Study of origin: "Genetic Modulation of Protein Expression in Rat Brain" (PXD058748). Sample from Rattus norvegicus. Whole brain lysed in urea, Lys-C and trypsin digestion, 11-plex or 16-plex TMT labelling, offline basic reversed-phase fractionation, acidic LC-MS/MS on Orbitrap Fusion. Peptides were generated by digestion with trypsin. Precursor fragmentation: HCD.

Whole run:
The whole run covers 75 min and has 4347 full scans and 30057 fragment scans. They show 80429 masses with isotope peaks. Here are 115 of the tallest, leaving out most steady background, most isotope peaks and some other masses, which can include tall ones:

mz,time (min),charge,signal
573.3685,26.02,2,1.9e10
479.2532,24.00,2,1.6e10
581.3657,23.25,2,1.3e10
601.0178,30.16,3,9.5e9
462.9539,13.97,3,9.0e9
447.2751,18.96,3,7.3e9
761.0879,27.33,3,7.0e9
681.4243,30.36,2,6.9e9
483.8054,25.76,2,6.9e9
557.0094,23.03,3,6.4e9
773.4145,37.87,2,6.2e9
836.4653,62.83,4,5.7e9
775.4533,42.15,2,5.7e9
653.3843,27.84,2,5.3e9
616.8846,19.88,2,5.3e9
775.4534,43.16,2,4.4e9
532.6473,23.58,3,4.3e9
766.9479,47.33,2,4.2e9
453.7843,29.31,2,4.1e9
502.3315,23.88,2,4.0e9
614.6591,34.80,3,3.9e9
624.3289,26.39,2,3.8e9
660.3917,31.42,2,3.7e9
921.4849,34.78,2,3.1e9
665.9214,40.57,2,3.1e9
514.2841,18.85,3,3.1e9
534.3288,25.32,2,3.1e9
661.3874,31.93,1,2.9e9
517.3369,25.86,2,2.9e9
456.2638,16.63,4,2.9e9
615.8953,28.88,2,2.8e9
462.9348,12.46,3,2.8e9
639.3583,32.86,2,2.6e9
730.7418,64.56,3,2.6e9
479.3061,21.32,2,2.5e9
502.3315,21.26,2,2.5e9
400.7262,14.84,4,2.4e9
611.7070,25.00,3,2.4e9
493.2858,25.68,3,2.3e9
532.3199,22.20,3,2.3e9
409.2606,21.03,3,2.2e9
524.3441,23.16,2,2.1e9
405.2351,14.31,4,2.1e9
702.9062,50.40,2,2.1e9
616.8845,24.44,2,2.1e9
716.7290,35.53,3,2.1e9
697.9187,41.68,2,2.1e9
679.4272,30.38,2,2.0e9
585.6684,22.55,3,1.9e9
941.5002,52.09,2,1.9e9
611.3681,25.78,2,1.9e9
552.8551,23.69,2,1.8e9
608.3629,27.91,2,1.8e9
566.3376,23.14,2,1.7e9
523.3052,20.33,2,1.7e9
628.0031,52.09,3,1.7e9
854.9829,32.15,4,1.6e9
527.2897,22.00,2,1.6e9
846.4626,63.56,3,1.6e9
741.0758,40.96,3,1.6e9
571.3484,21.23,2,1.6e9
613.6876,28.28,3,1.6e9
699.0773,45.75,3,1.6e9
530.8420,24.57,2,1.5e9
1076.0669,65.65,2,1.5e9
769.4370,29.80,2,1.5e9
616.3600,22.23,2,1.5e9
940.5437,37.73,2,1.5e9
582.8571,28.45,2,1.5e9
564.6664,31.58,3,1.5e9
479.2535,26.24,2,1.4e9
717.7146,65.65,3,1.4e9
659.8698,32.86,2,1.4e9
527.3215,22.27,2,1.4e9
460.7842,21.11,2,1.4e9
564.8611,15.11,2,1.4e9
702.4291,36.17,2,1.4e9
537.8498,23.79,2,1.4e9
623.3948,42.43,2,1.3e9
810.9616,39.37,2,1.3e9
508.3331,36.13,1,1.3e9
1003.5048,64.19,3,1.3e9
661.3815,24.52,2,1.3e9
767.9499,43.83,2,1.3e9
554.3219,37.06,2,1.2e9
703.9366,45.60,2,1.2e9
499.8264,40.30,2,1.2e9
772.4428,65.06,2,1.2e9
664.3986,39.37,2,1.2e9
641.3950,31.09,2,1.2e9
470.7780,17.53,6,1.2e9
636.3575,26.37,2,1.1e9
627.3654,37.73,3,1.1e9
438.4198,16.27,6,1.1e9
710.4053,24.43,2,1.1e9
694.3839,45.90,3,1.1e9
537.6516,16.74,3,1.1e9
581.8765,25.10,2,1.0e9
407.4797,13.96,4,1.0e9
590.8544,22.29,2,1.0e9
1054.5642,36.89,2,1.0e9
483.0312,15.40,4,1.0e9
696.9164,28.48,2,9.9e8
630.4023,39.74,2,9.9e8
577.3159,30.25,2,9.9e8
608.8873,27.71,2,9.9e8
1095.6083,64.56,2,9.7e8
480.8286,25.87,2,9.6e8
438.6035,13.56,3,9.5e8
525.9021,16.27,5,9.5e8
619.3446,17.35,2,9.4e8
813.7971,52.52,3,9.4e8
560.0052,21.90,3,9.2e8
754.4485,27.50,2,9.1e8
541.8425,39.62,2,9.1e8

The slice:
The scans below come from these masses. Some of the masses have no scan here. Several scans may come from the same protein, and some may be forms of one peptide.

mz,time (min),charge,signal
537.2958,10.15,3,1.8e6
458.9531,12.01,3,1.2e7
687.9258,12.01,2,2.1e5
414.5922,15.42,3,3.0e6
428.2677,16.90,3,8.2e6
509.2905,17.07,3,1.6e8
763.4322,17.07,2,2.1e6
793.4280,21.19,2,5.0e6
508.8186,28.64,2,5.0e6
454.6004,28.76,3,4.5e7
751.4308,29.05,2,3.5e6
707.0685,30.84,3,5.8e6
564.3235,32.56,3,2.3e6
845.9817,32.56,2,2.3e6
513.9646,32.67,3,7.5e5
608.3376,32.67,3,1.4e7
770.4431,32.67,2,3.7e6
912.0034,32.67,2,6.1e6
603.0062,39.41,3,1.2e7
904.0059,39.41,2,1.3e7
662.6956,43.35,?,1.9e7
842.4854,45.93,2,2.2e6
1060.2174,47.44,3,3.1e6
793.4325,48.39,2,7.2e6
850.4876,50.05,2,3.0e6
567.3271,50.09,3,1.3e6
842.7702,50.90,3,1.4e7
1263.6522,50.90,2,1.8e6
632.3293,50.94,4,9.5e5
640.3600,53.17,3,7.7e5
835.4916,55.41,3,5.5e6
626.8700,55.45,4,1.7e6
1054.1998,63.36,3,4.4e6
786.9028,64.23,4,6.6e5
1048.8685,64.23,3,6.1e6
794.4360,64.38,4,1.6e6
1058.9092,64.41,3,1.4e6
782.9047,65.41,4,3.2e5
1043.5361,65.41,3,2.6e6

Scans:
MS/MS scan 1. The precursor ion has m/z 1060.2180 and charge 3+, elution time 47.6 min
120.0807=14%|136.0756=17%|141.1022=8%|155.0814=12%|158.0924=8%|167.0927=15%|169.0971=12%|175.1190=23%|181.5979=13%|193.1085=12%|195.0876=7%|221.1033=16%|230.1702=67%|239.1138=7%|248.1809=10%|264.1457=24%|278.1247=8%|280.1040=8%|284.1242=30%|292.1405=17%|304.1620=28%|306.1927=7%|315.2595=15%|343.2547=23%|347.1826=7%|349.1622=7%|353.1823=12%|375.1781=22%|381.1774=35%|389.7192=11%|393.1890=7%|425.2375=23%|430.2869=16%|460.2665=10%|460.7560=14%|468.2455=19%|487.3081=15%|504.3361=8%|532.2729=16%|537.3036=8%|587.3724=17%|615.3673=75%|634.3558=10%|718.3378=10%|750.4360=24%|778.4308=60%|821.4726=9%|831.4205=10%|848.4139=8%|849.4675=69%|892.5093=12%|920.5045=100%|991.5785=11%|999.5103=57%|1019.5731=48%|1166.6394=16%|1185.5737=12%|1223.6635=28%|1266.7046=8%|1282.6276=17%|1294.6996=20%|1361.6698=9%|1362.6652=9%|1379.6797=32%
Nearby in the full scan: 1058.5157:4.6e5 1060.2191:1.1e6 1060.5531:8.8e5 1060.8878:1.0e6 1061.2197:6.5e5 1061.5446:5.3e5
Fragment assignments:
120.0807: immonium F
136.0756: immonium Y
141.1022: AP-CO internal
155.0814: PG internal
158.0924: y1-NH3
167.0927: GH-CO internal
169.0971: AP internal
175.1190: y1
195.0876: GH internal
221.1033: HT-H2O internal
230.1702: whole tag
239.1138: HT internal
284.1242: PGE internal
292.1405: PGH internal
304.1620: y2
315.2595: a1
343.2547: b1
381.1774: PPGE internal
393.1890: PGHT internal
430.2869: b2
468.2455: PALGE internal
487.3081: b3
532.2729: y4
587.3724: a4
615.3673: b4
718.3378: y6
750.4360: a5
778.4308: b5
821.4726: a6
831.4205: y7
849.4675: b6
892.5093: a7
920.5045: b7
991.5785: a8
999.5103: y9
1019.5731: b8
1166.6394: b9
1185.5737: y11
1223.6635: b10
1266.7046: a11
1282.6276: y12
1294.6996: b11
1361.6698: y13-H2O
1362.6652: y13-NH3
1379.6797: y13
Best match: [+229.1629]-LSGQYAAVFGAPGHTLPPGEPALGEVEER
Reliability: 99%
Source protein: Microtubule-associated protein 1A (Map1a, P34926)

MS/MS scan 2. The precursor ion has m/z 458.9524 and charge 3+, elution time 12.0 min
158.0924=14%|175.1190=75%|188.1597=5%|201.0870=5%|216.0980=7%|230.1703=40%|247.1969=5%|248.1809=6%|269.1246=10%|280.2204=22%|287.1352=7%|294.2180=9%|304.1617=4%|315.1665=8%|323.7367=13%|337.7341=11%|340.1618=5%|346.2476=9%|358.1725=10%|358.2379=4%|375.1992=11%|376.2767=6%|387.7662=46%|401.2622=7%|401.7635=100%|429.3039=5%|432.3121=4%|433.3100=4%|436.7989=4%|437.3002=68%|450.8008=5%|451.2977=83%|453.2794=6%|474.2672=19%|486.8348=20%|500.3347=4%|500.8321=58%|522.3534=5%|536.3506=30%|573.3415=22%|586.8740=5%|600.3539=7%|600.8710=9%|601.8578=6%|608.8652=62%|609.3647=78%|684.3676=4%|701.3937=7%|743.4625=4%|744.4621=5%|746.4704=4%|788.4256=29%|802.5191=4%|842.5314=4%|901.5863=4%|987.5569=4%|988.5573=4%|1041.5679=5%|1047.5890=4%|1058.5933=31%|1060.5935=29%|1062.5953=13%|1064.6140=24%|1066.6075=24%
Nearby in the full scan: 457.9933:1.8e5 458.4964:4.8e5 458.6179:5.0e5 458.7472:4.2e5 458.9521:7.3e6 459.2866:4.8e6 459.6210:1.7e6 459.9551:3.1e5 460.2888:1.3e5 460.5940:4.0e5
Fragment assignments:
158.0924: y1-NH3
175.1190: y1
201.0870: AE internal
216.0980: SQ internal
230.1703: whole tag
287.1352: y2-NH3
294.2180: b1++
304.1617: y2
315.1665: SQV internal
337.7341: b2++
358.1725: y3-NH3
375.1992: y3
401.7635: b3++
451.2977: b4++
453.2794: p-NH3+++
474.2672: y4
500.8321: b5++
536.3506: b6++
573.3415: y5
600.8710: b7++
684.3676: y6-NH3
701.3937: y6
788.4256: y7
802.5191: b3
901.5863: b4
Best match: [+229.1629]-K[+229.1629]SQVVAER
Reliability: 99%
Source protein: Coronin-6 (Coro6, Q920J3)

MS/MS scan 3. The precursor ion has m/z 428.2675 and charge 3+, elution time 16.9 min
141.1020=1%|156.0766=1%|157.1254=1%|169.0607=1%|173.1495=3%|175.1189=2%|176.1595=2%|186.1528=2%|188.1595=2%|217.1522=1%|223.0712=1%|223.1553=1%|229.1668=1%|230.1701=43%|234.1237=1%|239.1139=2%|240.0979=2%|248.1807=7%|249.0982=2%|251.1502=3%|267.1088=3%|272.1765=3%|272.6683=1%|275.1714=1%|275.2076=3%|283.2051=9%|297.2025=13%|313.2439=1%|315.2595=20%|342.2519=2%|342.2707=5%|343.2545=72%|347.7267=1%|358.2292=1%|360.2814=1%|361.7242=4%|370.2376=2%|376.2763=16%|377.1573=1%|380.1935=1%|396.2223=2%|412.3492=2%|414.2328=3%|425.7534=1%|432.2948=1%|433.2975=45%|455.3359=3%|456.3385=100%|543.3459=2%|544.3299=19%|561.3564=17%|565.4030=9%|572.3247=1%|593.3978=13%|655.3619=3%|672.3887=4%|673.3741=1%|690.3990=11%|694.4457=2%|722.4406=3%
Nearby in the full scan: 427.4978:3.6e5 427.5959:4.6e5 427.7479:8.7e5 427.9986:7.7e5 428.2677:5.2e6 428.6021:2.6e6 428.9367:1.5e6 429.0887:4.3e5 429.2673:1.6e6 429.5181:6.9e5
Fragment assignments:
217.1522: y2++
223.1553: LH-CO internal
230.1701: whole tag
239.1139: HE-CO internal
249.0982: HE-H2O internal
251.1502: LH internal
267.1088: HE internal
272.6683: y3-NH3++
297.2025: b3++
315.2595: a1
343.2545: b1
361.7242: b4++
376.2763: y1
380.1935: LHE internal
414.2328: y5++
425.7534: b5++
433.2975: y2
456.3385: b2
543.3459: y3-H2O
544.3299: y3-NH3
561.3564: y3
565.4030: a3
593.3978: b3
672.3887: y4-H2O
673.3741: y4-NH3
690.3990: y4
694.4457: a4
722.4406: b4
Best match: [+229.1629]-LLHEQGK[+229.1629]
Reliability: 99%
Source protein: NACHT and WD repeat domain containing 2 (Nwd2, A0A0G2JZT1)

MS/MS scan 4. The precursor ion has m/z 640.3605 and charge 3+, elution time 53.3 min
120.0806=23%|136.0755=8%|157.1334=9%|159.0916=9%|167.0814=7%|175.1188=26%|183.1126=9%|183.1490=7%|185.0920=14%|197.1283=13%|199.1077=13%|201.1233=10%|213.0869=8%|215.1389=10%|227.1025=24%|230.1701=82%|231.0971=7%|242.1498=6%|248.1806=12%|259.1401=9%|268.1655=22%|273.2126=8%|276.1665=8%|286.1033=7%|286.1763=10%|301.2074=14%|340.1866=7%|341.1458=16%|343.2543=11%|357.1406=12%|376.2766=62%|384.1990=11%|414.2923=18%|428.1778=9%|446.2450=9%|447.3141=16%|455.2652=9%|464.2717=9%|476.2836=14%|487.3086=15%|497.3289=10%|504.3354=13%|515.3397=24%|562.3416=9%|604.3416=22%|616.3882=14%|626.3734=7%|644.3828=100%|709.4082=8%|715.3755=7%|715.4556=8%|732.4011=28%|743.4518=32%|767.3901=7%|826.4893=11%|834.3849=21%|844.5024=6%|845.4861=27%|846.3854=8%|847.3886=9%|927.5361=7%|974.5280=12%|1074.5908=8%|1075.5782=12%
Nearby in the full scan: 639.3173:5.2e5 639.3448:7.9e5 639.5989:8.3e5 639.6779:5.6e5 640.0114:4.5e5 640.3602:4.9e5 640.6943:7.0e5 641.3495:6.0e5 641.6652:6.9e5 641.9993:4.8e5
Fragment assignments:
175.1188: y1
183.1126: VT-H2O internal
197.1283: IT-H2O internal
201.1233: VT internal
213.0869: TE-H2O internal
215.1389: IT internal
230.1701: whole tag
231.0971: TE internal
242.1498: LQ internal
259.1401: y2-NH3
273.2126: a1
276.1665: y2
301.2074: b1
414.2923: b2
476.2836: y4
497.3289: b3-H2O
515.3397: b3
604.3416: y5
616.3882: a4
626.3734: b4-H2O
644.3828: b4
715.3755: y6-NH3
715.4556: a5
732.4011: y6
743.4518: b5
826.4893: b6-H2O
844.5024: b6
845.4861: y7
927.5361: b7-H2O
974.5280: y8
1074.5908: b8
1075.5782: y9
Best match: [+229.1629]-AITEVTTELQQSLTR
Reliability: 99%
Source protein: FERM, ARHGEF and pleckstrin domain-containing protein 2 (Farp2, D3ZFK8)

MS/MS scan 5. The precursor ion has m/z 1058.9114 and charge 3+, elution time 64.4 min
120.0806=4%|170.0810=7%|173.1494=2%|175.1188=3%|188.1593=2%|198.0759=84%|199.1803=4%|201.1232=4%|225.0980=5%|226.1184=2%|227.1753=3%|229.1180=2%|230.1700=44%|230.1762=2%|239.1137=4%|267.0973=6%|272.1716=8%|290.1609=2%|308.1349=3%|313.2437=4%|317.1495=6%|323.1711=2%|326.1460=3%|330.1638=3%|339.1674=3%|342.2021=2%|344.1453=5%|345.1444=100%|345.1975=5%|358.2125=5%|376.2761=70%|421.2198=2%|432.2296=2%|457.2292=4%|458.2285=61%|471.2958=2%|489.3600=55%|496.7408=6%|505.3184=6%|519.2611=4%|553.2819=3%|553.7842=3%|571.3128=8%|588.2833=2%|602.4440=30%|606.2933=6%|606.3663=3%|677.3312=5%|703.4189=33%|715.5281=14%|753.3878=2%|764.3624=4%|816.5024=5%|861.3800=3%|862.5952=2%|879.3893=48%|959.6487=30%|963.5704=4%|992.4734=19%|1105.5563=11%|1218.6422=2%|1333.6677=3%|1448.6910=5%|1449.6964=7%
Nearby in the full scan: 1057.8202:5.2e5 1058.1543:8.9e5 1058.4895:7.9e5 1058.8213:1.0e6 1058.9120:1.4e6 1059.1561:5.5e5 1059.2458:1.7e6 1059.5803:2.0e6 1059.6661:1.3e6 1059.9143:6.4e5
Fragment assignments:
120.0806: immonium F
230.1700: whole tag
308.1349: THS-H2O internal
326.1460: THS internal
342.2021: DIL internal
344.1453: LDD internal
345.1975: b1
358.2125: FLP internal
376.2761: y1
432.2296: b2
457.2292: LLDD internal
471.2958: LFLP internal
505.3184: y2
519.2611: b3
588.2833: b4-H2O
606.2933: b4
606.3663: y3
677.3312: b5
703.4189: y4
764.3624: b6
816.5024: y5
861.3800: b7-H2O
879.3893: b7
963.5704: y6
992.4734: b8
1105.5563: b9
1218.6422: b10
1333.6677: b11
1448.6910: b12
1449.6964: b12 iso1
Best match: [+229.1629]-DSSSASDILLDDIVLTHSLFLPTEK[+229.1629]
Reliability: 99%
Source protein: Rap guanine nucleotide exchange factor like 1 (Rapgefl1, A0A8J8XFA0)

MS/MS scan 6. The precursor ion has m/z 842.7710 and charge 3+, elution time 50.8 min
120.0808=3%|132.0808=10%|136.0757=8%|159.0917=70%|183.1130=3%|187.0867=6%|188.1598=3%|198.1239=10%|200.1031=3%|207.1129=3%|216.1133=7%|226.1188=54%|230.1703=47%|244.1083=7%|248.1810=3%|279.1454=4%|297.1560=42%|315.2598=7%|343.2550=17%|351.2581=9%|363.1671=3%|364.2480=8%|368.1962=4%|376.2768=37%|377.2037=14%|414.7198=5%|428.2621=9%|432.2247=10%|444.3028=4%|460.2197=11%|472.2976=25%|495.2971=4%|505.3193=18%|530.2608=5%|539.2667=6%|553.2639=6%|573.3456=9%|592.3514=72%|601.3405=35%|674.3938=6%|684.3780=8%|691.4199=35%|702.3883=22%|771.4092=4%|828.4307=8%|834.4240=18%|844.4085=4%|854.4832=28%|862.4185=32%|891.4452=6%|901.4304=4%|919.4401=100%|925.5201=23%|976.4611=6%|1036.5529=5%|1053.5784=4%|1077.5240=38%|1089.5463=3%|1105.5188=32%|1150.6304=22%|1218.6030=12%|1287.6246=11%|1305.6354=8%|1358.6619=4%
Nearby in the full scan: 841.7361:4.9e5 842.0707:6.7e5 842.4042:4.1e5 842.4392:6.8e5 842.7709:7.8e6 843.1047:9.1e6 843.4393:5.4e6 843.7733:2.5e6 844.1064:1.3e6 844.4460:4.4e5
Fragment assignments:
136.0757: immonium Y
159.0917: immonium W
198.1239: PQ-CO internal
200.1031: QA internal
216.1133: GW-CO internal
226.1188: PQ internal
230.1703: whole tag
244.1083: GW internal
297.1560: APQ internal
315.2598: a1
343.2550: b1
363.1671: QAY internal
368.1962: APQA internal
376.2768: y1
444.3028: a2
460.2197: PQAY internal
472.2976: b2
505.3193: y2
573.3456: a3
592.3514: y3
601.3405: b3
674.3938: y4-NH3
684.3780: b4-H2O
691.4199: y4
702.3883: b4
834.4240: a5
844.4085: b5-H2O
854.4832: y5
862.4185: b5
891.4452: a6
901.4304: b6-H2O
919.4401: b6
925.5201: y6
1036.5529: y7-NH3
1053.5784: y7
1077.5240: a7
1105.5188: b7
1150.6304: y8
1218.6030: b8
1287.6246: b9-H2O
1305.6354: b9
1358.6619: b10-H2O
Best match: [+229.1629]-LEETC[+57.0215]GWLSAPQAYVSEK[+229.1629]
Reliability: 99%
Source protein: 1,4-alpha-glucan branching enzyme (Gbe1, A0A0G2JTB2)

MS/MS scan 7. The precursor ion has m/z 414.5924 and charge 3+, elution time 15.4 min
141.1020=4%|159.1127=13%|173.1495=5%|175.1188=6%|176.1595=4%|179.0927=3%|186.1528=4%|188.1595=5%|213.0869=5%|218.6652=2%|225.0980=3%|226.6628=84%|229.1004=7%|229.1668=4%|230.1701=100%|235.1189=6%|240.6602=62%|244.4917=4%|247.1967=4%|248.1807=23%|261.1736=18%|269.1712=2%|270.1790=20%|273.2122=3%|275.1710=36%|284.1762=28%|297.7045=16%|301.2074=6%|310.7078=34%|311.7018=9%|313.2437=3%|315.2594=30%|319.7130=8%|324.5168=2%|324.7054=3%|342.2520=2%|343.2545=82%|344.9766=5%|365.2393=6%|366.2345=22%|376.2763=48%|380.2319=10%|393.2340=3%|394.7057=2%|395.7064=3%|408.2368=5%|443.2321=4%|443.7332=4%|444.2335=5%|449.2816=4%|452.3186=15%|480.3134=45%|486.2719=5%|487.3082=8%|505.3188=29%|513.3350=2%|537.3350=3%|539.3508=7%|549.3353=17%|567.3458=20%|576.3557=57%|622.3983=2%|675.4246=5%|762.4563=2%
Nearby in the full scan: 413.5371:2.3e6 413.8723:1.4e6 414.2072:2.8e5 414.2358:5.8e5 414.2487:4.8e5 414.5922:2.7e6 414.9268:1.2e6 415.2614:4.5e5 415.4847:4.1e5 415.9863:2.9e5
Fragment assignments:
225.0980: HS internal
230.1701: whole tag
240.6602: b2++
275.1710: b3-H2O++
284.1762: b3++
315.2594: a1
324.7054: b4-H2O++
343.2545: b1
376.2763: y1
452.3186: a2
480.3134: b2
487.3082: y2-H2O
505.3188: y2
539.3508: a3
549.3353: b3-H2O
567.3458: b3
576.3557: y3
675.4246: y4
762.4563: y5
Best match: [+229.1629]-LHSVAEK[+229.1629]
Reliability: 99%
Source protein: Rap guanine nucleotide exchange factor like 1 (Rapgefl1, A0A8J8XFA0)

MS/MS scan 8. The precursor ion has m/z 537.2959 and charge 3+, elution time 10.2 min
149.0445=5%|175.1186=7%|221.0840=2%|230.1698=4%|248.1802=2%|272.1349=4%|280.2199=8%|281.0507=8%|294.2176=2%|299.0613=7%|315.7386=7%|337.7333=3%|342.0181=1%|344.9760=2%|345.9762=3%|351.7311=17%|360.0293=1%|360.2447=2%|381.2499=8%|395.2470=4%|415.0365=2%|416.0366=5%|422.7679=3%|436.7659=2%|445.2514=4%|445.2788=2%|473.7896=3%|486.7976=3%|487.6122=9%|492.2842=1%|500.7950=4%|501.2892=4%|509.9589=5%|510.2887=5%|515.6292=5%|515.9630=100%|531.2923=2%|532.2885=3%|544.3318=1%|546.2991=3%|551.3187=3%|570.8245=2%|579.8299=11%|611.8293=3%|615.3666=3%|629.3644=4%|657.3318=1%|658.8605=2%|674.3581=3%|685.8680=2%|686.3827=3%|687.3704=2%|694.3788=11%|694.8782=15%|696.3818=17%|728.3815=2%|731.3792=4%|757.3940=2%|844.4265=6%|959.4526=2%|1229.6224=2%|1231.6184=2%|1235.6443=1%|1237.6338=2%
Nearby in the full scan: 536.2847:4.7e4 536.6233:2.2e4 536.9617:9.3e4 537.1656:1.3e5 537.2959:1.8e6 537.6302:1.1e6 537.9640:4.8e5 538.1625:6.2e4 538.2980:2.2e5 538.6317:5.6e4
Fragment assignments:
175.1186: y1
230.1698: whole tag
272.1349: y2-NH3
294.2176: b1++
351.7311: b2++
395.2470: b3++
445.2514: y4
515.9630: p-CH4SO+++
531.2923: p-H2O+++
546.2991: y5
611.8293: b7++
657.3318: y6-NH3
674.3581: y6
757.3940: y7-CH4SO
844.4265: y8-CH4SO
959.4526: y9-CH4SO
Best match: [+229.1629]-K[+229.1629]DSM[+15.9949]QTGVNR
Reliability: 90%
Source protein: G-protein coupled receptor-associated sorting protein 1 (Gprasp1, Q920R4)

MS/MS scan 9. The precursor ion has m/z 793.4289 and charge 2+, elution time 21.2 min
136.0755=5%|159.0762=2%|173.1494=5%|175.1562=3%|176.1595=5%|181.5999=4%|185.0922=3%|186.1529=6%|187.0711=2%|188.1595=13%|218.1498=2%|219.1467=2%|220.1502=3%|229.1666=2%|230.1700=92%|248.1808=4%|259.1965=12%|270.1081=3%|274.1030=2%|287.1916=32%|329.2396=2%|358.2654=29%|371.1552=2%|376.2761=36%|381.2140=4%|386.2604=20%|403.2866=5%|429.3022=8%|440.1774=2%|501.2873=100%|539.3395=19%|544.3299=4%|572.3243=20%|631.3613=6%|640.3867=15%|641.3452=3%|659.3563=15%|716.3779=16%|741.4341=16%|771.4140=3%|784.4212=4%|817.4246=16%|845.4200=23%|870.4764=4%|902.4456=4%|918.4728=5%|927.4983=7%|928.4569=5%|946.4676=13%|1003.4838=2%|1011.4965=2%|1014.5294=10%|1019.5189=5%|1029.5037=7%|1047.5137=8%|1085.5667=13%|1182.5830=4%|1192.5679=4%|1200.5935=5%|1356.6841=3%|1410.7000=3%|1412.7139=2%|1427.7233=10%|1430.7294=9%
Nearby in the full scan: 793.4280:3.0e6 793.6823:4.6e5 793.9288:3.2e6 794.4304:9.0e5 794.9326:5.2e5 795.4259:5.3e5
Fragment assignments:
136.0755: immonium Y
159.0762: AS internal
187.0711: DA internal
230.1700: whole tag
259.1965: a1
274.1030: DAS internal
287.1916: b1
358.2654: a2
376.2761: y1
386.2604: b2
501.2873: b3
539.3395: y2
544.3299: a4
572.3243: b4
631.3613: a5
640.3867: y3
641.3452: b5-H2O
659.3563: b5
716.3779: b6
741.4341: y4
784.4212: p-H2O++
817.4246: a7
845.4200: b7
870.4764: y5
918.4728: a8
927.4983: y6
928.4569: b8-H2O
946.4676: b8
1014.5294: y7
1019.5189: a9
1029.5037: b9-H2O
1047.5137: b9
1085.5667: y8
1182.5830: y9-H2O
1192.5679: b10-H2O
1200.5935: y9
Best match: [+229.1629]-GVDASGETTYK[+229.1629]
Reliability: 99%
Source protein: Phosphatidylinositol 4-phosphate 5-kinase type-1 gamma (Pip5k1c, Q5I6B8)

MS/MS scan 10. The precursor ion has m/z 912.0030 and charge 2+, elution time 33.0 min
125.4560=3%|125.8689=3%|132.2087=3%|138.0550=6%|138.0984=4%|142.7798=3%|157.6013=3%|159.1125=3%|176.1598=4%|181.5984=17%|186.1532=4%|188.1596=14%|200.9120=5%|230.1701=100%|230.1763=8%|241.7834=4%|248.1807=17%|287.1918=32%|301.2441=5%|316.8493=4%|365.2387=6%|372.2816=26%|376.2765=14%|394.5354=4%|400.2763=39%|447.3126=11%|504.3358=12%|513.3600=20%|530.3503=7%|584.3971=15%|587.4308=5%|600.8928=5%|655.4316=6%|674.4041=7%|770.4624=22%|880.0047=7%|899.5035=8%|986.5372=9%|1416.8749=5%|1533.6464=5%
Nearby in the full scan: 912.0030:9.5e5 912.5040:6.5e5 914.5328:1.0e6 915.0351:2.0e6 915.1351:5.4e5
Fragment assignments:
230.1701: whole tag
287.1918: b1
372.2816: a2
376.2765: y1
400.2763: b2
447.3126: y2
513.3600: b3
530.3503: y3-CH4SO
584.3971: b4
655.4316: b5
674.4041: y5-CH4SO
770.4624: b6
880.0047: p-CH4SO++
899.5035: b7
986.5372: b8
Best match: [+229.1629]-GILAADESVGSM[+15.9949]AK[+229.1629]
Reliability: 99%
Source protein: Fructose-bisphosphate aldolase C (Aldoc, P09117)

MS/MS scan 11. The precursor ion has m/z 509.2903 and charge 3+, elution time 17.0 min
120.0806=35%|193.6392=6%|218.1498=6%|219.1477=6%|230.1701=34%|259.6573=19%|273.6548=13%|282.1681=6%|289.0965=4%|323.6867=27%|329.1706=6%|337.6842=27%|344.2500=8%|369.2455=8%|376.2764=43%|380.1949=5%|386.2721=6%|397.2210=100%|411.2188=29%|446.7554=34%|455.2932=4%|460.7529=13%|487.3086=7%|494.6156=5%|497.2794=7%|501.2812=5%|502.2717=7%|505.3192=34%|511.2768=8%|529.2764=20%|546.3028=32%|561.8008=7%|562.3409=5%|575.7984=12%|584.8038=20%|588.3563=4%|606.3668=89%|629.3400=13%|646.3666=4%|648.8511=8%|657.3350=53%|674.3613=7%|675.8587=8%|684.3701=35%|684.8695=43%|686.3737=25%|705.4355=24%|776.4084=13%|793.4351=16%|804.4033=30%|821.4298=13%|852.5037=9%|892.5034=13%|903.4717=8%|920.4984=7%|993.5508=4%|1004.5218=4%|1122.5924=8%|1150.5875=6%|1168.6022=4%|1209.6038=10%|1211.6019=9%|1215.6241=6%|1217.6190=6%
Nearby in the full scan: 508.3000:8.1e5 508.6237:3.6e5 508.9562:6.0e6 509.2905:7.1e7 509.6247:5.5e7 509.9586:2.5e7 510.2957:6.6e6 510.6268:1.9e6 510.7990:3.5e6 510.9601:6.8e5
Fragment assignments:
120.0806: immonium F
193.6392: b1++
230.1701: whole tag
273.6548: b2++
289.0965: C[+57.0215]Q internal
329.1706: b3-NH3++
337.6842: b3++
376.2764: y1
386.2721: b1
411.2188: b4++
460.7529: b5++
487.3086: y2-H2O
502.2717: b6-H2O++
505.3192: y2
511.2768: b6++
529.2764: b2-NH3
546.3028: b2
561.8008: y7-H2O++
575.7984: b7++
588.3563: y3-H2O
606.3668: y3
646.3666: a3
657.3350: b3-NH3
674.3613: b3
705.4355: y4
793.4351: a4
804.4033: b4-NH3
821.4298: b4
852.5037: y5
892.5034: a5
903.4717: b5-NH3
920.4984: b5
1004.5218: b6-NH3
1122.5924: y7-H2O
1150.5875: b7
Best match: [+229.1629]-RC[+57.0215]QFVTEK[+229.1629]
Reliability: 99%
Source protein: Fructose-bisphosphate aldolase C (Aldoc, P09117)

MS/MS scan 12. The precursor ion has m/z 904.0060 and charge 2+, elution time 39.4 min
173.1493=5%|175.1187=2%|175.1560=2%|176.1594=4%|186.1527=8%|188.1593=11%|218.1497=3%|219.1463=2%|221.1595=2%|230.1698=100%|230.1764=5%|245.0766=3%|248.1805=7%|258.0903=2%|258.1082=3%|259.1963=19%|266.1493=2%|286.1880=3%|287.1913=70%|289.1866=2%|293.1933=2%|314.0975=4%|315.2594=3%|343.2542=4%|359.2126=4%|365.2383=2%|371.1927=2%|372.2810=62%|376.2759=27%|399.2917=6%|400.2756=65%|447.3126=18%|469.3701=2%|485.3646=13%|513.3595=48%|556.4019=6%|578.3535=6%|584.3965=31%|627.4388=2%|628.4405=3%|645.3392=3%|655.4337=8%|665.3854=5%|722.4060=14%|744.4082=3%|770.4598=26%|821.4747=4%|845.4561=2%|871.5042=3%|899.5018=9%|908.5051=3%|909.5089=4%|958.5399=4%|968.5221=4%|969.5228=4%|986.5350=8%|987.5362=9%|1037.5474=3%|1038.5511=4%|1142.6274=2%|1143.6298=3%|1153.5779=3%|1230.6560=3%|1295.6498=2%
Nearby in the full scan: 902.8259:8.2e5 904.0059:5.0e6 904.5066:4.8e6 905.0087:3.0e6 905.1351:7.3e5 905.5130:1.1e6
Compared with scan 10, this peptide measures about 15.99 Da lighter. Recurring here: scan 10's b3, b4, b5, b6, b7, b8, y1 and y2.
Fragment assignments:
230.1698: whole tag
245.0766: DE internal
258.1082: AAD internal
259.1963: a1
287.1913: b1
371.1927: LAAD internal
372.2810: a2
376.2759: y1
400.2756: b2
447.3126: y2
485.3646: a3
513.3595: b3
556.4019: a4
578.3535: y3
584.3965: b4
627.4388: a5
655.4337: b5
665.3854: y4
722.4060: y5
770.4598: b6
821.4747: y6
871.5042: a7
899.5018: b7
908.5051: y7
958.5399: a8
968.5221: b8-H2O
969.5228: b8-H2O iso1
986.5350: b8
987.5362: b8 iso1
1037.5474: y8
1142.6274: b10
1143.6298: b10 iso1
Best match: [+229.1629]-GILAADESVGSMAK[+229.1629]
Reliability: 99%
Source protein: Fructose-bisphosphate aldolase C (Aldoc, P09117)

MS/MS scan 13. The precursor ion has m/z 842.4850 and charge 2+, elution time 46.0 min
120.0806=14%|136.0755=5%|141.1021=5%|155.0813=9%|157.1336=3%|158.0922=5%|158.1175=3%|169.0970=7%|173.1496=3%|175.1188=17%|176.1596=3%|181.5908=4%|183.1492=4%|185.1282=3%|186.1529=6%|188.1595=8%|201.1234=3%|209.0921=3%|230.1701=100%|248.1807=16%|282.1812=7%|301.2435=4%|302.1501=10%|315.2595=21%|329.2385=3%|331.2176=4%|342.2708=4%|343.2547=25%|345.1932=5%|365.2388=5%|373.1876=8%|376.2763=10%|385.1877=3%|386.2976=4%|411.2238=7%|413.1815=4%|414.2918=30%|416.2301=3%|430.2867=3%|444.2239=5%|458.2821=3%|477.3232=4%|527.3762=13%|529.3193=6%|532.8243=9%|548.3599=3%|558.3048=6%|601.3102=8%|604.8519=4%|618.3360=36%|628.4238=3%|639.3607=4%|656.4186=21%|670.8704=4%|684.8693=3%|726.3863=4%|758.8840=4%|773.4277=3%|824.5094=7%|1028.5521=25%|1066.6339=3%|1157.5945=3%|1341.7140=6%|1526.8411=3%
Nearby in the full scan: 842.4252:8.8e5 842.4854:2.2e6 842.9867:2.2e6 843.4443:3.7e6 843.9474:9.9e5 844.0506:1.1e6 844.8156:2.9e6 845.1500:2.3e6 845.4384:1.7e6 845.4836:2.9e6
Fragment assignments:
120.0806: immonium F
141.1021: PA-CO internal
155.0813: PG internal
157.1336: AL-CO internal
158.0922: y1-NH3
169.0970: PA internal
175.1188: y1
185.1282: AL internal
230.1701: whole tag
282.1812: PAL internal
302.1501: PGF internal
315.2595: a1
343.2547: b1
373.1876: PGFA internal
386.2976: a2
411.2238: ALEP internal
414.2918: b2
444.2239: PGFAA internal
527.3762: b3
601.3102: y6-NH3
618.3360: y6
628.4238: a4
656.4186: b4
824.5094: b6
1028.5521: y10
1066.6339: b8
1157.5945: y11
1341.7140: y13
Best match: [+229.1629]-IALEPALEPGFAAR
Reliability: 99%
Source protein: Protein phosphatase 1 regulatory subunit 3E (Ppp1r3e, P0C7L8)

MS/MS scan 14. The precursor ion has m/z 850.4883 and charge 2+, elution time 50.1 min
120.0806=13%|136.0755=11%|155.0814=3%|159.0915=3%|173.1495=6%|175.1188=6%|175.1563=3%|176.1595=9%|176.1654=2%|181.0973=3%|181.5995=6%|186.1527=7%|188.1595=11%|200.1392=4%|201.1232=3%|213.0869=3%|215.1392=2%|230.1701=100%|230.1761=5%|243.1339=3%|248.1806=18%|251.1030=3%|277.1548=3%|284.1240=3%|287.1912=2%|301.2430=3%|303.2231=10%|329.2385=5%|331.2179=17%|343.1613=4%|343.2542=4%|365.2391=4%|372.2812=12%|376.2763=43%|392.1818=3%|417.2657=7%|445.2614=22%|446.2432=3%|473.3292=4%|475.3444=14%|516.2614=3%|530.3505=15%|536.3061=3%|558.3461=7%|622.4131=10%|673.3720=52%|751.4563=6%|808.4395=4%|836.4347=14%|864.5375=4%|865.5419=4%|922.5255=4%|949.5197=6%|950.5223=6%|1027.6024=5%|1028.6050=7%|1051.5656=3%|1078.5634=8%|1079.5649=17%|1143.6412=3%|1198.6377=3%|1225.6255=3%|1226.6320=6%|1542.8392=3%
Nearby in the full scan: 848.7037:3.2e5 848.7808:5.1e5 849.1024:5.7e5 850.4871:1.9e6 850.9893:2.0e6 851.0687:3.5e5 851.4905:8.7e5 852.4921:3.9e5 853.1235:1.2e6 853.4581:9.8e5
Fragment assignments:
120.0806: immonium F
136.0755: immonium Y
215.1392: LE-CO internal
230.1701: whole tag
243.1339: LE internal
277.1548: YL internal
303.2231: a1
331.2179: b1
343.1613: NID internal
376.2763: y1
392.1818: IDY internal
417.2657: a2
445.2614: b2
475.3444: y2
530.3505: a3
558.3461: b3
622.4131: y3
673.3720: b4
751.4563: y4
808.4395: a5
836.4347: b5
864.5375: y5
865.5419: y5 iso1
949.5197: b6
950.5223: b6 iso1
1027.6024: y6
1028.6050: y6 iso1
1078.5634: b7
1225.6255: b8
Best match: [+229.1629]-TNIDYLEFVK[+229.1629]
Reliability: 99%
Source protein: Cysteine protease (Atg4c, F1M3M0)

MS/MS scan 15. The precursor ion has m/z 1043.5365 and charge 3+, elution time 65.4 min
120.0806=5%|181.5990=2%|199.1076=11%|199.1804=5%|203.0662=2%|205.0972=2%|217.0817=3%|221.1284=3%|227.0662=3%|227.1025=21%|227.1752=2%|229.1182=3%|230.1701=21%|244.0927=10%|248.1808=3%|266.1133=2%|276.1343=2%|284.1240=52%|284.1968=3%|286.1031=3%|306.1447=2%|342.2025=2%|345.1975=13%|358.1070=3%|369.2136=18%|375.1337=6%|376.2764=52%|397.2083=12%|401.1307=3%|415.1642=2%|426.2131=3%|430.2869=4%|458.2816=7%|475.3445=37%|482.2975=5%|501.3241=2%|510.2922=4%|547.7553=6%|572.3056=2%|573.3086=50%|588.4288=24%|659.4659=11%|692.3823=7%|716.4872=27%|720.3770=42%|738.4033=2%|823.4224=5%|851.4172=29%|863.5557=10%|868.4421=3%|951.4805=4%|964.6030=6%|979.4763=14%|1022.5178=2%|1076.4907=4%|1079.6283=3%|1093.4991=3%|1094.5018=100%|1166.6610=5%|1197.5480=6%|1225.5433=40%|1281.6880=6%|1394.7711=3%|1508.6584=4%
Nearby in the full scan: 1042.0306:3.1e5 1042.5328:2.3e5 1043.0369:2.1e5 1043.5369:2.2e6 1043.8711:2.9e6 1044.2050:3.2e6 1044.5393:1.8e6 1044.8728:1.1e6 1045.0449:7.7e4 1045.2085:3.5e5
Fragment assignments:
120.0806: immonium F
199.1076: PE-CO internal
199.1804: LL-CO internal
203.0662: DS internal
205.0972: FG internal
217.0817: DT internal
227.1025: PE internal
227.1752: LL internal
229.1182: LD internal
230.1701: whole tag
244.0927: QD internal
266.1133: PEG-H2O internal
276.1343: FGA internal
284.1240: PEG internal
284.1968: GLL internal
306.1447: TFG internal
342.2025: LLD internal
345.1975: b1
375.1337: MQD internal
376.2764: y1
397.2083: PEGL internal
415.1642: MPEG internal
430.2869: a2
458.2816: b2
475.3445: y2
510.2922: PEGLL internal
573.3086: b3
588.4288: y3
659.4659: y4
692.3823: a4
716.4872: y5
720.3770: b4
823.4224: a5
851.4172: b5
863.5557: y6
951.4805: a6
964.6030: y7
979.4763: b6
1076.4907: b7-H2O
1079.6283: y8
1094.5018: b7
1166.6610: y9
1197.5480: a8
1225.5433: b8
1281.6880: y10
1394.7711: y11
1508.6584: b11
Best match: [+229.1629]-DLDFMQDMPEGLLLDSDTFGALVK[+229.1629]
Reliability: 99%
Source protein: Phosphatidylinositol 4-phosphate 5-kinase type-1 gamma (Pip5k1c, Q5I6B8)

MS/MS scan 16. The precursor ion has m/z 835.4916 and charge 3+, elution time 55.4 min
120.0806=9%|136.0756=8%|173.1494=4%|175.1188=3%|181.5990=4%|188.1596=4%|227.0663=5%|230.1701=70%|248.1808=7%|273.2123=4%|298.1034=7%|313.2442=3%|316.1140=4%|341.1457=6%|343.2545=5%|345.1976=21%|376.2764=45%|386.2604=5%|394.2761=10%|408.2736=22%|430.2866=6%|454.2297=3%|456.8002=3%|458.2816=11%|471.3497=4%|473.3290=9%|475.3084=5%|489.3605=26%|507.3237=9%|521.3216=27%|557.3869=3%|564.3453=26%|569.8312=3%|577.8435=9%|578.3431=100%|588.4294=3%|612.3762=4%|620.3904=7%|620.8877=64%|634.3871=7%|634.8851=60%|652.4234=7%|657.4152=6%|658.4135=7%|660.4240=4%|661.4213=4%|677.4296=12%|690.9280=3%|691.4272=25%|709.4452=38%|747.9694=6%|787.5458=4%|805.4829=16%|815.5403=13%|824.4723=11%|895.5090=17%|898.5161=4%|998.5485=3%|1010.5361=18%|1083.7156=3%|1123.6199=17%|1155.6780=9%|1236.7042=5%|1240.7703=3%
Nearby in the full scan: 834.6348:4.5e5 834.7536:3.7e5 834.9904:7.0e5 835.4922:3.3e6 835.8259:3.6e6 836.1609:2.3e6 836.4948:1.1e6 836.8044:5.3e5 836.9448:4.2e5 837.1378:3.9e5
Fragment assignments:
136.0756: immonium Y
230.1701: whole tag
341.1457: PEN internal
345.1976: b1
376.2764: y1
408.2736: b3++
430.2866: a2
454.2297: PENL internal
456.8002: b4++
458.2816: b2
471.3497: y2-H2O
489.3605: y2
521.3216: b5++
569.8312: b6-NH3++
578.3431: b6++
634.8851: b7++
652.4234: y3
691.4272: b8++
709.4452: y4
747.9694: b9++
787.5458: a3
805.4829: b10++
815.5403: b3
824.4723: y5
895.5090: y6
898.5161: b12++
1010.5361: y7
1123.6199: y8
1155.6780: b6
1236.7042: y9
Best match: [+229.1629]-DLK[+229.1629]PENLILDADGYLK[+229.1629]
Reliability: 99%
Source protein: cGMP-dependent protein kinase 2 (Prkg2, Q64595)

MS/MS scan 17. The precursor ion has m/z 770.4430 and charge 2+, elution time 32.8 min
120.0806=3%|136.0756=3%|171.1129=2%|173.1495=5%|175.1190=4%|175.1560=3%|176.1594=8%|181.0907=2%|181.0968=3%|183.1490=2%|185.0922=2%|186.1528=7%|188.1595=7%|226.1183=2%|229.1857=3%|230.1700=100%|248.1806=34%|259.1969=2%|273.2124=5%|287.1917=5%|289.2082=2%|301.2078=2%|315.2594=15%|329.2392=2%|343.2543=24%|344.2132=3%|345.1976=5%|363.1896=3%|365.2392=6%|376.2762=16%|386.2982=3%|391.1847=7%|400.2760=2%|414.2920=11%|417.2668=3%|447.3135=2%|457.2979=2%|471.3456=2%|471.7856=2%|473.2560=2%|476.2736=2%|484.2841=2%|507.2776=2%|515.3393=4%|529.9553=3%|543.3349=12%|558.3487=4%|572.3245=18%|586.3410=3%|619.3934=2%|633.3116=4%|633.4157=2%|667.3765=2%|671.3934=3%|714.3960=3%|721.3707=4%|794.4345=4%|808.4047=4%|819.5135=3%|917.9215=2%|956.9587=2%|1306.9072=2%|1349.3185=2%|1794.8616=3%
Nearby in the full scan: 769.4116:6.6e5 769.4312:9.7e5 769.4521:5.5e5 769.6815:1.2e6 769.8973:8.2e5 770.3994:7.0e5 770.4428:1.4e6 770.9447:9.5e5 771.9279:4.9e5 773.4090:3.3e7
Fragment assignments:
120.0806: immonium F
230.1700: whole tag
259.1969: a1
287.1917: b1
344.2132: b2
376.2762: y1
417.2668: a3
471.3456: y2-H2O
633.4157: y4
721.3707: b5
808.4047: b6
819.5135: y6
Best match: [+229.1629]-GGTFESVSGIK[+229.1629]
Reliability: 90%
Source protein: G-protein coupled receptor-associated sorting protein 1 (Gprasp1, Q920R4)

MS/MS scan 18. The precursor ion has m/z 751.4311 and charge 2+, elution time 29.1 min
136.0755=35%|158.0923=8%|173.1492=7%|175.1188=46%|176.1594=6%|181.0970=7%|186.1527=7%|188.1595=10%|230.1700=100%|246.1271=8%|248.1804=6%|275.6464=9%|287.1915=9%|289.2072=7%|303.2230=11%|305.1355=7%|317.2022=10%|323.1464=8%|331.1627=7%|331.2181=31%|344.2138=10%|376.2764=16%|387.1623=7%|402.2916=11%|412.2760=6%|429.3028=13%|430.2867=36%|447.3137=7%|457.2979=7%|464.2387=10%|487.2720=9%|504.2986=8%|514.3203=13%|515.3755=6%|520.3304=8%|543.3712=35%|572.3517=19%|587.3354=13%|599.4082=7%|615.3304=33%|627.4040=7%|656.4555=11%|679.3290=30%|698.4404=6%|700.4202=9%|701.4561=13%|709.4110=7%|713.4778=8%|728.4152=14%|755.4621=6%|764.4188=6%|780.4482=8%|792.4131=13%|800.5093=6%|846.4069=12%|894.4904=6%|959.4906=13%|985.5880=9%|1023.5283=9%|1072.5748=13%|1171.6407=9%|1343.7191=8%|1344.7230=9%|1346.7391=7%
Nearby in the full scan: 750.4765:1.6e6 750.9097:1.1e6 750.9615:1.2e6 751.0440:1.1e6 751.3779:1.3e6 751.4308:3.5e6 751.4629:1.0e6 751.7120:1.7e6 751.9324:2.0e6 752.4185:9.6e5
Fragment assignments:
158.0923: y1-NH3
175.1188: y1
230.1700: whole tag
303.2230: a1
331.2181: b1
387.1623: y3-NH3
402.2916: a2
412.2760: b2-H2O
430.2867: b2
515.3755: a3
543.3712: b3
656.4555: b4
713.4778: b5
800.5093: b6
846.4069: y8
959.4906: y9
985.5880: b8
1072.5748: y10
1171.6407: y11
Best match: [+229.1629]-TVIIGSANINDR
Reliability: 99%
Source protein: Phospholipase (Pld2, F1LPQ4) (or a close relative)

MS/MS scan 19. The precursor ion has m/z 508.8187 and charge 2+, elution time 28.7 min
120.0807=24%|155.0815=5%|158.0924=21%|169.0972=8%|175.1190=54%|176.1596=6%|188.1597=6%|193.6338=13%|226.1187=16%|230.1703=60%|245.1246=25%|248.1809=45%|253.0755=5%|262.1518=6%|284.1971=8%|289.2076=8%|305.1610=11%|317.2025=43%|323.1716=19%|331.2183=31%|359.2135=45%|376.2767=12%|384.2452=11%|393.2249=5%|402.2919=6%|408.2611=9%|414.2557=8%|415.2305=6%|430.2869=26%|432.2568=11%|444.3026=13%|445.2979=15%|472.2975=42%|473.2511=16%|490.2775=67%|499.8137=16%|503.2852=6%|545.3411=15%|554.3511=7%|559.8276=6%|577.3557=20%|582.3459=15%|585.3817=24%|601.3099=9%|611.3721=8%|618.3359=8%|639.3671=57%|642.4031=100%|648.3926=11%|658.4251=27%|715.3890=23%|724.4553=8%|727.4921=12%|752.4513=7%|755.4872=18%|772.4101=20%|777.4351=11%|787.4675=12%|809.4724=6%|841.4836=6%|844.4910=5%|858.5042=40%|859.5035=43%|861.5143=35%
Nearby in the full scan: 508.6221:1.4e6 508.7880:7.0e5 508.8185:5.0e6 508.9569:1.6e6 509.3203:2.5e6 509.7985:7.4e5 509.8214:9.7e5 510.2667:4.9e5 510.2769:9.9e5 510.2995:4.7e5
Fragment assignments:
158.0924: y1-NH3
175.1190: y1
230.1703: whole tag
245.1246: y2-NH3
262.1518: y2
284.1971: ILG internal
331.2183: a1
359.2135: b1
415.2305: y4-NH3
432.2568: y4
444.3026: a2
472.2975: b2
499.8137: p-H2O++
545.3411: y5
585.3817: b3
642.4031: b4
658.4251: y6
727.4921: a5
755.4872: b5
Best match: [+229.1629]-EILGISR
Reliability: 99%
Source protein: Complement C2 (Q7TP05)

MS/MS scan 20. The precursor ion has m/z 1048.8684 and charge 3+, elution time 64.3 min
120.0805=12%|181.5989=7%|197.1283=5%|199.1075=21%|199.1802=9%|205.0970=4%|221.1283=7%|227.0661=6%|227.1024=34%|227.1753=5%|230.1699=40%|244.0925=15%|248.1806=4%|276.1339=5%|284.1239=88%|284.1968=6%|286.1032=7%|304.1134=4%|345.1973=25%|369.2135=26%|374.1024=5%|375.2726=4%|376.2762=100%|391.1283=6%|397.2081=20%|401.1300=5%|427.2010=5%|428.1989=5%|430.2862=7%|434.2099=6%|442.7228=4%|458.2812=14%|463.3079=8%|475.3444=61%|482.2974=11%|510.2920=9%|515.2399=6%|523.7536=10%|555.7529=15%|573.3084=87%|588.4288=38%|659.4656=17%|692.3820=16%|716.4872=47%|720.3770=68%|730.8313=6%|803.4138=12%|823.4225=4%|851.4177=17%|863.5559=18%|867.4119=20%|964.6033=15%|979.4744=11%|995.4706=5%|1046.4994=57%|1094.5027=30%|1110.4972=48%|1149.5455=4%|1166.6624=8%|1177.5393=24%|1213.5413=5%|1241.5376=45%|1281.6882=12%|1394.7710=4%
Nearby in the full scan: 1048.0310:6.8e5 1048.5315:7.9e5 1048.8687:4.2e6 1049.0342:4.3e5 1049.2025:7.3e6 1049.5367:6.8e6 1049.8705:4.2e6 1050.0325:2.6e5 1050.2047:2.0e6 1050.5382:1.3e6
Compared with scan 15, this peptide measures about 16.00 Da heavier. Shared peaks include scan 15's y3, y4, y5, y6, y7, y9, y10 and y11. Shifted by that mass: scan 15's b5 to 867.4119, b6 to 995.4706, b7 to 1110.4972, b8 to 1241.5376.
Fragment assignments:
120.0805: immonium F
199.1075: PE-CO internal
199.1802: LL-CO internal
205.0970: FG internal
227.1024: PE internal
227.1753: LL internal
230.1699: whole tag
244.0925: QD internal
276.1339: FGA internal
284.1239: PEG internal
284.1968: GLL internal
286.1032: SDT-H2O internal
304.1134: SDT internal
345.1973: b1
376.2762: y1
391.1283: M[+15.9949]QD internal
397.2081: PEGL internal
430.2862: a2
458.2812: b2
475.3444: y2
510.2920: PEGLL internal
573.3084: b3
588.4288: y3
659.4656: y4
692.3820: a4
716.4872: y5
720.3770: b4
803.4138: b5-CH4SO
863.5559: y6
867.4119: b5
964.6033: y7
995.4706: b6
1046.4994: b7-CH4SO
1110.4972: b7
1166.6624: y9
1177.5393: b8-CH4SO
1213.5413: a8
1241.5376: b8
1281.6882: y10
1394.7710: y11
Best match: [+229.1629]-DLDFM[+15.9949]QDMPEGLLLDSDTFGALVK[+229.1629]
Reliability: 98%
Source protein: Phosphatidylinositol 4-phosphate 5-kinase type-1 gamma (Pip5k1c, Q5I6B8)

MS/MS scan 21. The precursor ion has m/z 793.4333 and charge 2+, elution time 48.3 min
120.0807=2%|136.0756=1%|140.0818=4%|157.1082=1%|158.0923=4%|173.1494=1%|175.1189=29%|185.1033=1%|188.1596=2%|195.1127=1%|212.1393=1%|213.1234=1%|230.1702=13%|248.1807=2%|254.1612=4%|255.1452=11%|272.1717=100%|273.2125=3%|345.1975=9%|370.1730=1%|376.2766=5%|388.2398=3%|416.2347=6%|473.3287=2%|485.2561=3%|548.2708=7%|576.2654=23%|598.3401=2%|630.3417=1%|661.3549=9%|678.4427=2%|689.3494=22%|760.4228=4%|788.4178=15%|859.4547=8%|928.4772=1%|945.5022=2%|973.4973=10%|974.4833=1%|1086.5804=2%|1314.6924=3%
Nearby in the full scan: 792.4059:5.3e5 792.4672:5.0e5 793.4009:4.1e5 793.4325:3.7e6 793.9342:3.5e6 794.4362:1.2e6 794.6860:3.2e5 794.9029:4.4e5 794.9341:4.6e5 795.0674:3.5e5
Fragment assignments:
157.1082: y1-H2O
158.0923: y1-NH3
175.1189: y1
230.1702: whole tag
254.1612: y2-H2O
255.1452: y2-NH3
272.1717: y2
345.1975: b1
370.1730: y3-NH3
388.2398: a2
416.2347: b2
548.2708: a3
576.2654: b3
661.3549: a4
689.3494: b4
760.4228: a5
788.4178: b5
859.4547: b6
945.5022: a7
973.4973: b7
1086.5804: b8
1314.6924: b10
Best match: [+229.1629]-DAC[+57.0215]LVANILDPR
Reliability: 99%
Source protein: Vacuolar protein sorting-associated protein 53 homolog (Vps53, A6HGU5)

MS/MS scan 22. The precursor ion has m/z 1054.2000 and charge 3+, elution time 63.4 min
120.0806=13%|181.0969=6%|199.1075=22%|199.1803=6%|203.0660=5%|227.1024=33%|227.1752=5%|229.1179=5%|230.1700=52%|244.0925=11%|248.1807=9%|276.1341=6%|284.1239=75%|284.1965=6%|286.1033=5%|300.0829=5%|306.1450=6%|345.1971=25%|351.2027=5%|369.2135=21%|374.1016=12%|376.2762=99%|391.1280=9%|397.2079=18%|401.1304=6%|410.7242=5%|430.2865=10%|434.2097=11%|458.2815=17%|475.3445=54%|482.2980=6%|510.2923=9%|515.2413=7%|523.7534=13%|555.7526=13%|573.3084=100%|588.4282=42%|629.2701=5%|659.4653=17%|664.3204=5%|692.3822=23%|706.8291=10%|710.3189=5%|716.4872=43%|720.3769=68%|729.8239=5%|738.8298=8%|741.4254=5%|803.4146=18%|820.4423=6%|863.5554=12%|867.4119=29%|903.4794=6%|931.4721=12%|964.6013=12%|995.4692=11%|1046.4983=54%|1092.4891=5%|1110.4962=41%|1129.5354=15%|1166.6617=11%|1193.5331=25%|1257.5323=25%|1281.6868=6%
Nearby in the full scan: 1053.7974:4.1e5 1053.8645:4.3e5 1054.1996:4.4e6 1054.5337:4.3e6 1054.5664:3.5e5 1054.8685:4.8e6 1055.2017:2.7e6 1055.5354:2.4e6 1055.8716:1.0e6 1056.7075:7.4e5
Relative to scan 20, the neutral mass is about 15.99 Da heavier. Shared peaks include that scan's y2, y3, y4, y5, y6, y7, y9 and y10. Shifted by that mass: that scan's b8 to 1257.5323.
Fragment assignments:
120.0806: immonium F
199.1075: PE-CO internal
199.1803: LL-CO internal
203.0660: DS internal
227.1024: PE internal
227.1752: LL internal
229.1179: LD internal
230.1700: whole tag
244.0925: QD internal
276.1341: FGA internal
284.1239: PEG internal
284.1965: GLL internal
306.1450: TFG internal
345.1971: b1
376.2762: y1
391.1280: M[+15.9949]QD internal
397.2079: PEGL internal
430.2865: a2
458.2815: b2
475.3445: y2
510.2923: PEGLL internal
573.3084: b3
588.4282: y3
659.4653: y4
692.3822: a4
716.4872: y5
720.3769: b4
803.4146: b5-CH4SO
863.5554: y6
867.4119: b5
931.4721: b6-CH4SO
964.6013: y7
995.4692: b6
1046.4983: b7-CH4SO
1092.4891: b7-H2O
1110.4962: b7
1166.6617: y9
1193.5331: b8-CH4SO
1257.5323: b8
1281.6868: y10
Best match: [+229.1629]-DLDFM[+15.9949]QDM[+15.9949]PEGLLLDSDTFGALVK[+229.1629]
Reliability: 99%
Source protein: Phosphatidylinositol 4-phosphate 5-kinase type-1 gamma (Pip5k1c, Q5I6B8)

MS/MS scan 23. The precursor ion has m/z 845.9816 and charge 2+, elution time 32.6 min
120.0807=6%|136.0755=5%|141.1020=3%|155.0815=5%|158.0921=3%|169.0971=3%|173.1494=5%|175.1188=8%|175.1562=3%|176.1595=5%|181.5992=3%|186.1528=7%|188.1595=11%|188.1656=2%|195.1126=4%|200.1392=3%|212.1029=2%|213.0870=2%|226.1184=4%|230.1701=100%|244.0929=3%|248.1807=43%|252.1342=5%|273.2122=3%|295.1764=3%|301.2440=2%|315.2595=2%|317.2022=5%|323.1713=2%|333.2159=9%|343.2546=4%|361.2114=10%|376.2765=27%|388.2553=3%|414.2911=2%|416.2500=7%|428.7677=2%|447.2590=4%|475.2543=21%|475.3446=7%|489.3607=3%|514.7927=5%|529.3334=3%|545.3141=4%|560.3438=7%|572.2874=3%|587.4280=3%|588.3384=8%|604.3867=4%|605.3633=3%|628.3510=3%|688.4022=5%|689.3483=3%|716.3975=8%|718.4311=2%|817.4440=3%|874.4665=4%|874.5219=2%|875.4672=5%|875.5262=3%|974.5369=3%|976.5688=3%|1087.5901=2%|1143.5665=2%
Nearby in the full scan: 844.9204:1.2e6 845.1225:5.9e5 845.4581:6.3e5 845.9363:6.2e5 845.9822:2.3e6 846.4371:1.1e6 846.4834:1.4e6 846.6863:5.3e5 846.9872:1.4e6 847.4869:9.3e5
Fragment assignments:
230.1701: whole tag
333.2159: a1
361.2114: b1
376.2765: y1
447.2590: a2
475.2543: b2
475.3446: y2
560.3438: a3
588.3384: b3
604.3867: y3
688.4022: a4
716.3975: b4
718.4311: y4
817.4440: b5
874.4665: b6
874.5219: y6
Best match: [+229.1629]-MNLQTGVNEVK[+229.1629]
Reliability: 99%
Source protein: Nucleotide exchange factor SIL1 (Sil1, Q6P6S4)

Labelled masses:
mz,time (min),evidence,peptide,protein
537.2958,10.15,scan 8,[+229.1629]-K[+229.1629]DSM[+15.9949]QTGVNR,Gprasp1
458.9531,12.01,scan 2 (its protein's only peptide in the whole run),[+229.1629]-K[+229.1629]SQVVAER,Coro6 (rests on one peptide)
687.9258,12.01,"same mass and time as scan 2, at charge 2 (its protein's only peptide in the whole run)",[+229.1629]-K[+229.1629]SQVVAER,Coro6 (rests on one peptide)
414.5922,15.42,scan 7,[+229.1629]-LHSVAEK[+229.1629],Rapgefl1
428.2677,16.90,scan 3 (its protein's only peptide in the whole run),[+229.1629]-LLHEQGK[+229.1629],Nwd2 (rests on one peptide)
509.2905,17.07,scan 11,[+229.1629]-RC[+57.0215]QFVTEK[+229.1629],Aldoc
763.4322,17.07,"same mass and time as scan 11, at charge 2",[+229.1629]-RC[+57.0215]QFVTEK[+229.1629],Aldoc
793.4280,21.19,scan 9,[+229.1629]-GVDASGETTYK[+229.1629],Pip5k1c
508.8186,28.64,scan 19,[+229.1629]-EILGISR,Complement C2 (Q7TP05)
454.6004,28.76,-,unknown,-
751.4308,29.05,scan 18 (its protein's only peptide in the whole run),[+229.1629]-TVIIGSANINDR,Pld2 (or a close relative) (rests on one peptide)
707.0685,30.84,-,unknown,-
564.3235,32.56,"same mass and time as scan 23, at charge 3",[+229.1629]-MNLQTGVNEVK[+229.1629],Sil1
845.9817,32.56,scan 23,[+229.1629]-MNLQTGVNEVK[+229.1629],Sil1
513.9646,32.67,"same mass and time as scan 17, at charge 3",[+229.1629]-GGTFESVSGIK[+229.1629],Gprasp1
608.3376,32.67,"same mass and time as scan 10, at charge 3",[+229.1629]-GILAADESVGSM[+15.9949]AK[+229.1629],Aldoc
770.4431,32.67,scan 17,[+229.1629]-GGTFESVSGIK[+229.1629],Gprasp1
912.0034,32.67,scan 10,[+229.1629]-GILAADESVGSM[+15.9949]AK[+229.1629],Aldoc
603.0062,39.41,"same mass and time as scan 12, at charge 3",[+229.1629]-GILAADESVGSMAK[+229.1629],Aldoc
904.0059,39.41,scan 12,[+229.1629]-GILAADESVGSMAK[+229.1629],Aldoc
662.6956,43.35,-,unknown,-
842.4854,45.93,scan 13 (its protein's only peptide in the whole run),[+229.1629]-IALEPALEPGFAAR,Ppp1r3e (rests on one peptide)
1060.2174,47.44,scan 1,[+229.1629]-LSGQYAAVFGAPGHTLPPGEPALGEVEER,Map1a
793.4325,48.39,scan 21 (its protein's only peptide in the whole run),[+229.1629]-DAC[+57.0215]LVANILDPR,Vps53 (rests on one peptide)
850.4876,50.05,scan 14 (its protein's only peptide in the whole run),[+229.1629]-TNIDYLEFVK[+229.1629],Atg4c (rests on one peptide)
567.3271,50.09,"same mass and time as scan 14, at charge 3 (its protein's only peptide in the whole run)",[+229.1629]-TNIDYLEFVK[+229.1629],Atg4c (rests on one peptide)
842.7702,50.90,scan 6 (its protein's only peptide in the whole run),[+229.1629]-LEETC[+57.0215]GWLSAPQAYVSEK[+229.1629],Gbe1 (rests on one peptide)
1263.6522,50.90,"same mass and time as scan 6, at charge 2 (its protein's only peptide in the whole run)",[+229.1629]-LEETC[+57.0215]GWLSAPQAYVSEK[+229.1629],Gbe1 (rests on one peptide)
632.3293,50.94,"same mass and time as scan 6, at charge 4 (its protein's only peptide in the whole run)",[+229.1629]-LEETC[+57.0215]GWLSAPQAYVSEK[+229.1629],Gbe1 (rests on one peptide)
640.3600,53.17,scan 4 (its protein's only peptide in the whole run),[+229.1629]-AITEVTTELQQSLTR,Farp2 (rests on one peptide)
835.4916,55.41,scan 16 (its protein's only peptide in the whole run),[+229.1629]-DLK[+229.1629]PENLILDADGYLK[+229.1629],Prkg2 (rests on one peptide)
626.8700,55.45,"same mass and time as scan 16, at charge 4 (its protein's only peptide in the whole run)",[+229.1629]-DLK[+229.1629]PENLILDADGYLK[+229.1629],Prkg2 (rests on one peptide)
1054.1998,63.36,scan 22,[+229.1629]-DLDFM[+15.9949]QDM[+15.9949]PEGLLLDSDTFGALVK[+229.1629],Pip5k1c
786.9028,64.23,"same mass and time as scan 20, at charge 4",[+229.1629]-DLDFM[+15.9949]QDMPEGLLLDSDTFGALVK[+229.1629],Pip5k1c
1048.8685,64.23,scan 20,[+229.1629]-DLDFM[+15.9949]QDMPEGLLLDSDTFGALVK[+229.1629],Pip5k1c
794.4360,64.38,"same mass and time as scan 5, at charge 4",[+229.1629]-DSSSASDILLDDIVLTHSLFLPTEK[+229.1629],Rapgefl1
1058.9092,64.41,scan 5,[+229.1629]-DSSSASDILLDDIVLTHSLFLPTEK[+229.1629],Rapgefl1
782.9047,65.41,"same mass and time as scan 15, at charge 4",[+229.1629]-DLDFMQDMPEGLLLDSDTFGALVK[+229.1629],Pip5k1c
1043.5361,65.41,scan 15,[+229.1629]-DLDFMQDMPEGLLLDSDTFGALVK[+229.1629],Pip5k1c

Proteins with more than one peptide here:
- Scans 5 and 7: 2 peptides of Rap guanine nucleotide exchange factor like 1 (Rapgefl1, A0A8J8XFA0). These scans cover residues 169-193 and 604-610 of its 663 residues.
- Scans 8 and 17: 2 peptides of G-protein coupled receptor-associated sorting protein 1 (Gprasp1, Q920R4). These scans cover residues 825-835 and 879-888 of its 1346 residues.
- Scans 9, 15, 20 and 22: 2 peptides of Phosphatidylinositol 4-phosphate 5-kinase type-1 gamma (Pip5k1c, Q5I6B8). These scans cover residues 62-72 and 277-300 of its 688 residues.
- Scans 10, 11 and 12: 2 peptides of Fructose-bisphosphate aldolase C (Aldoc, P09117). These scans cover residues 29-42 and 201-208 of its 363 residues.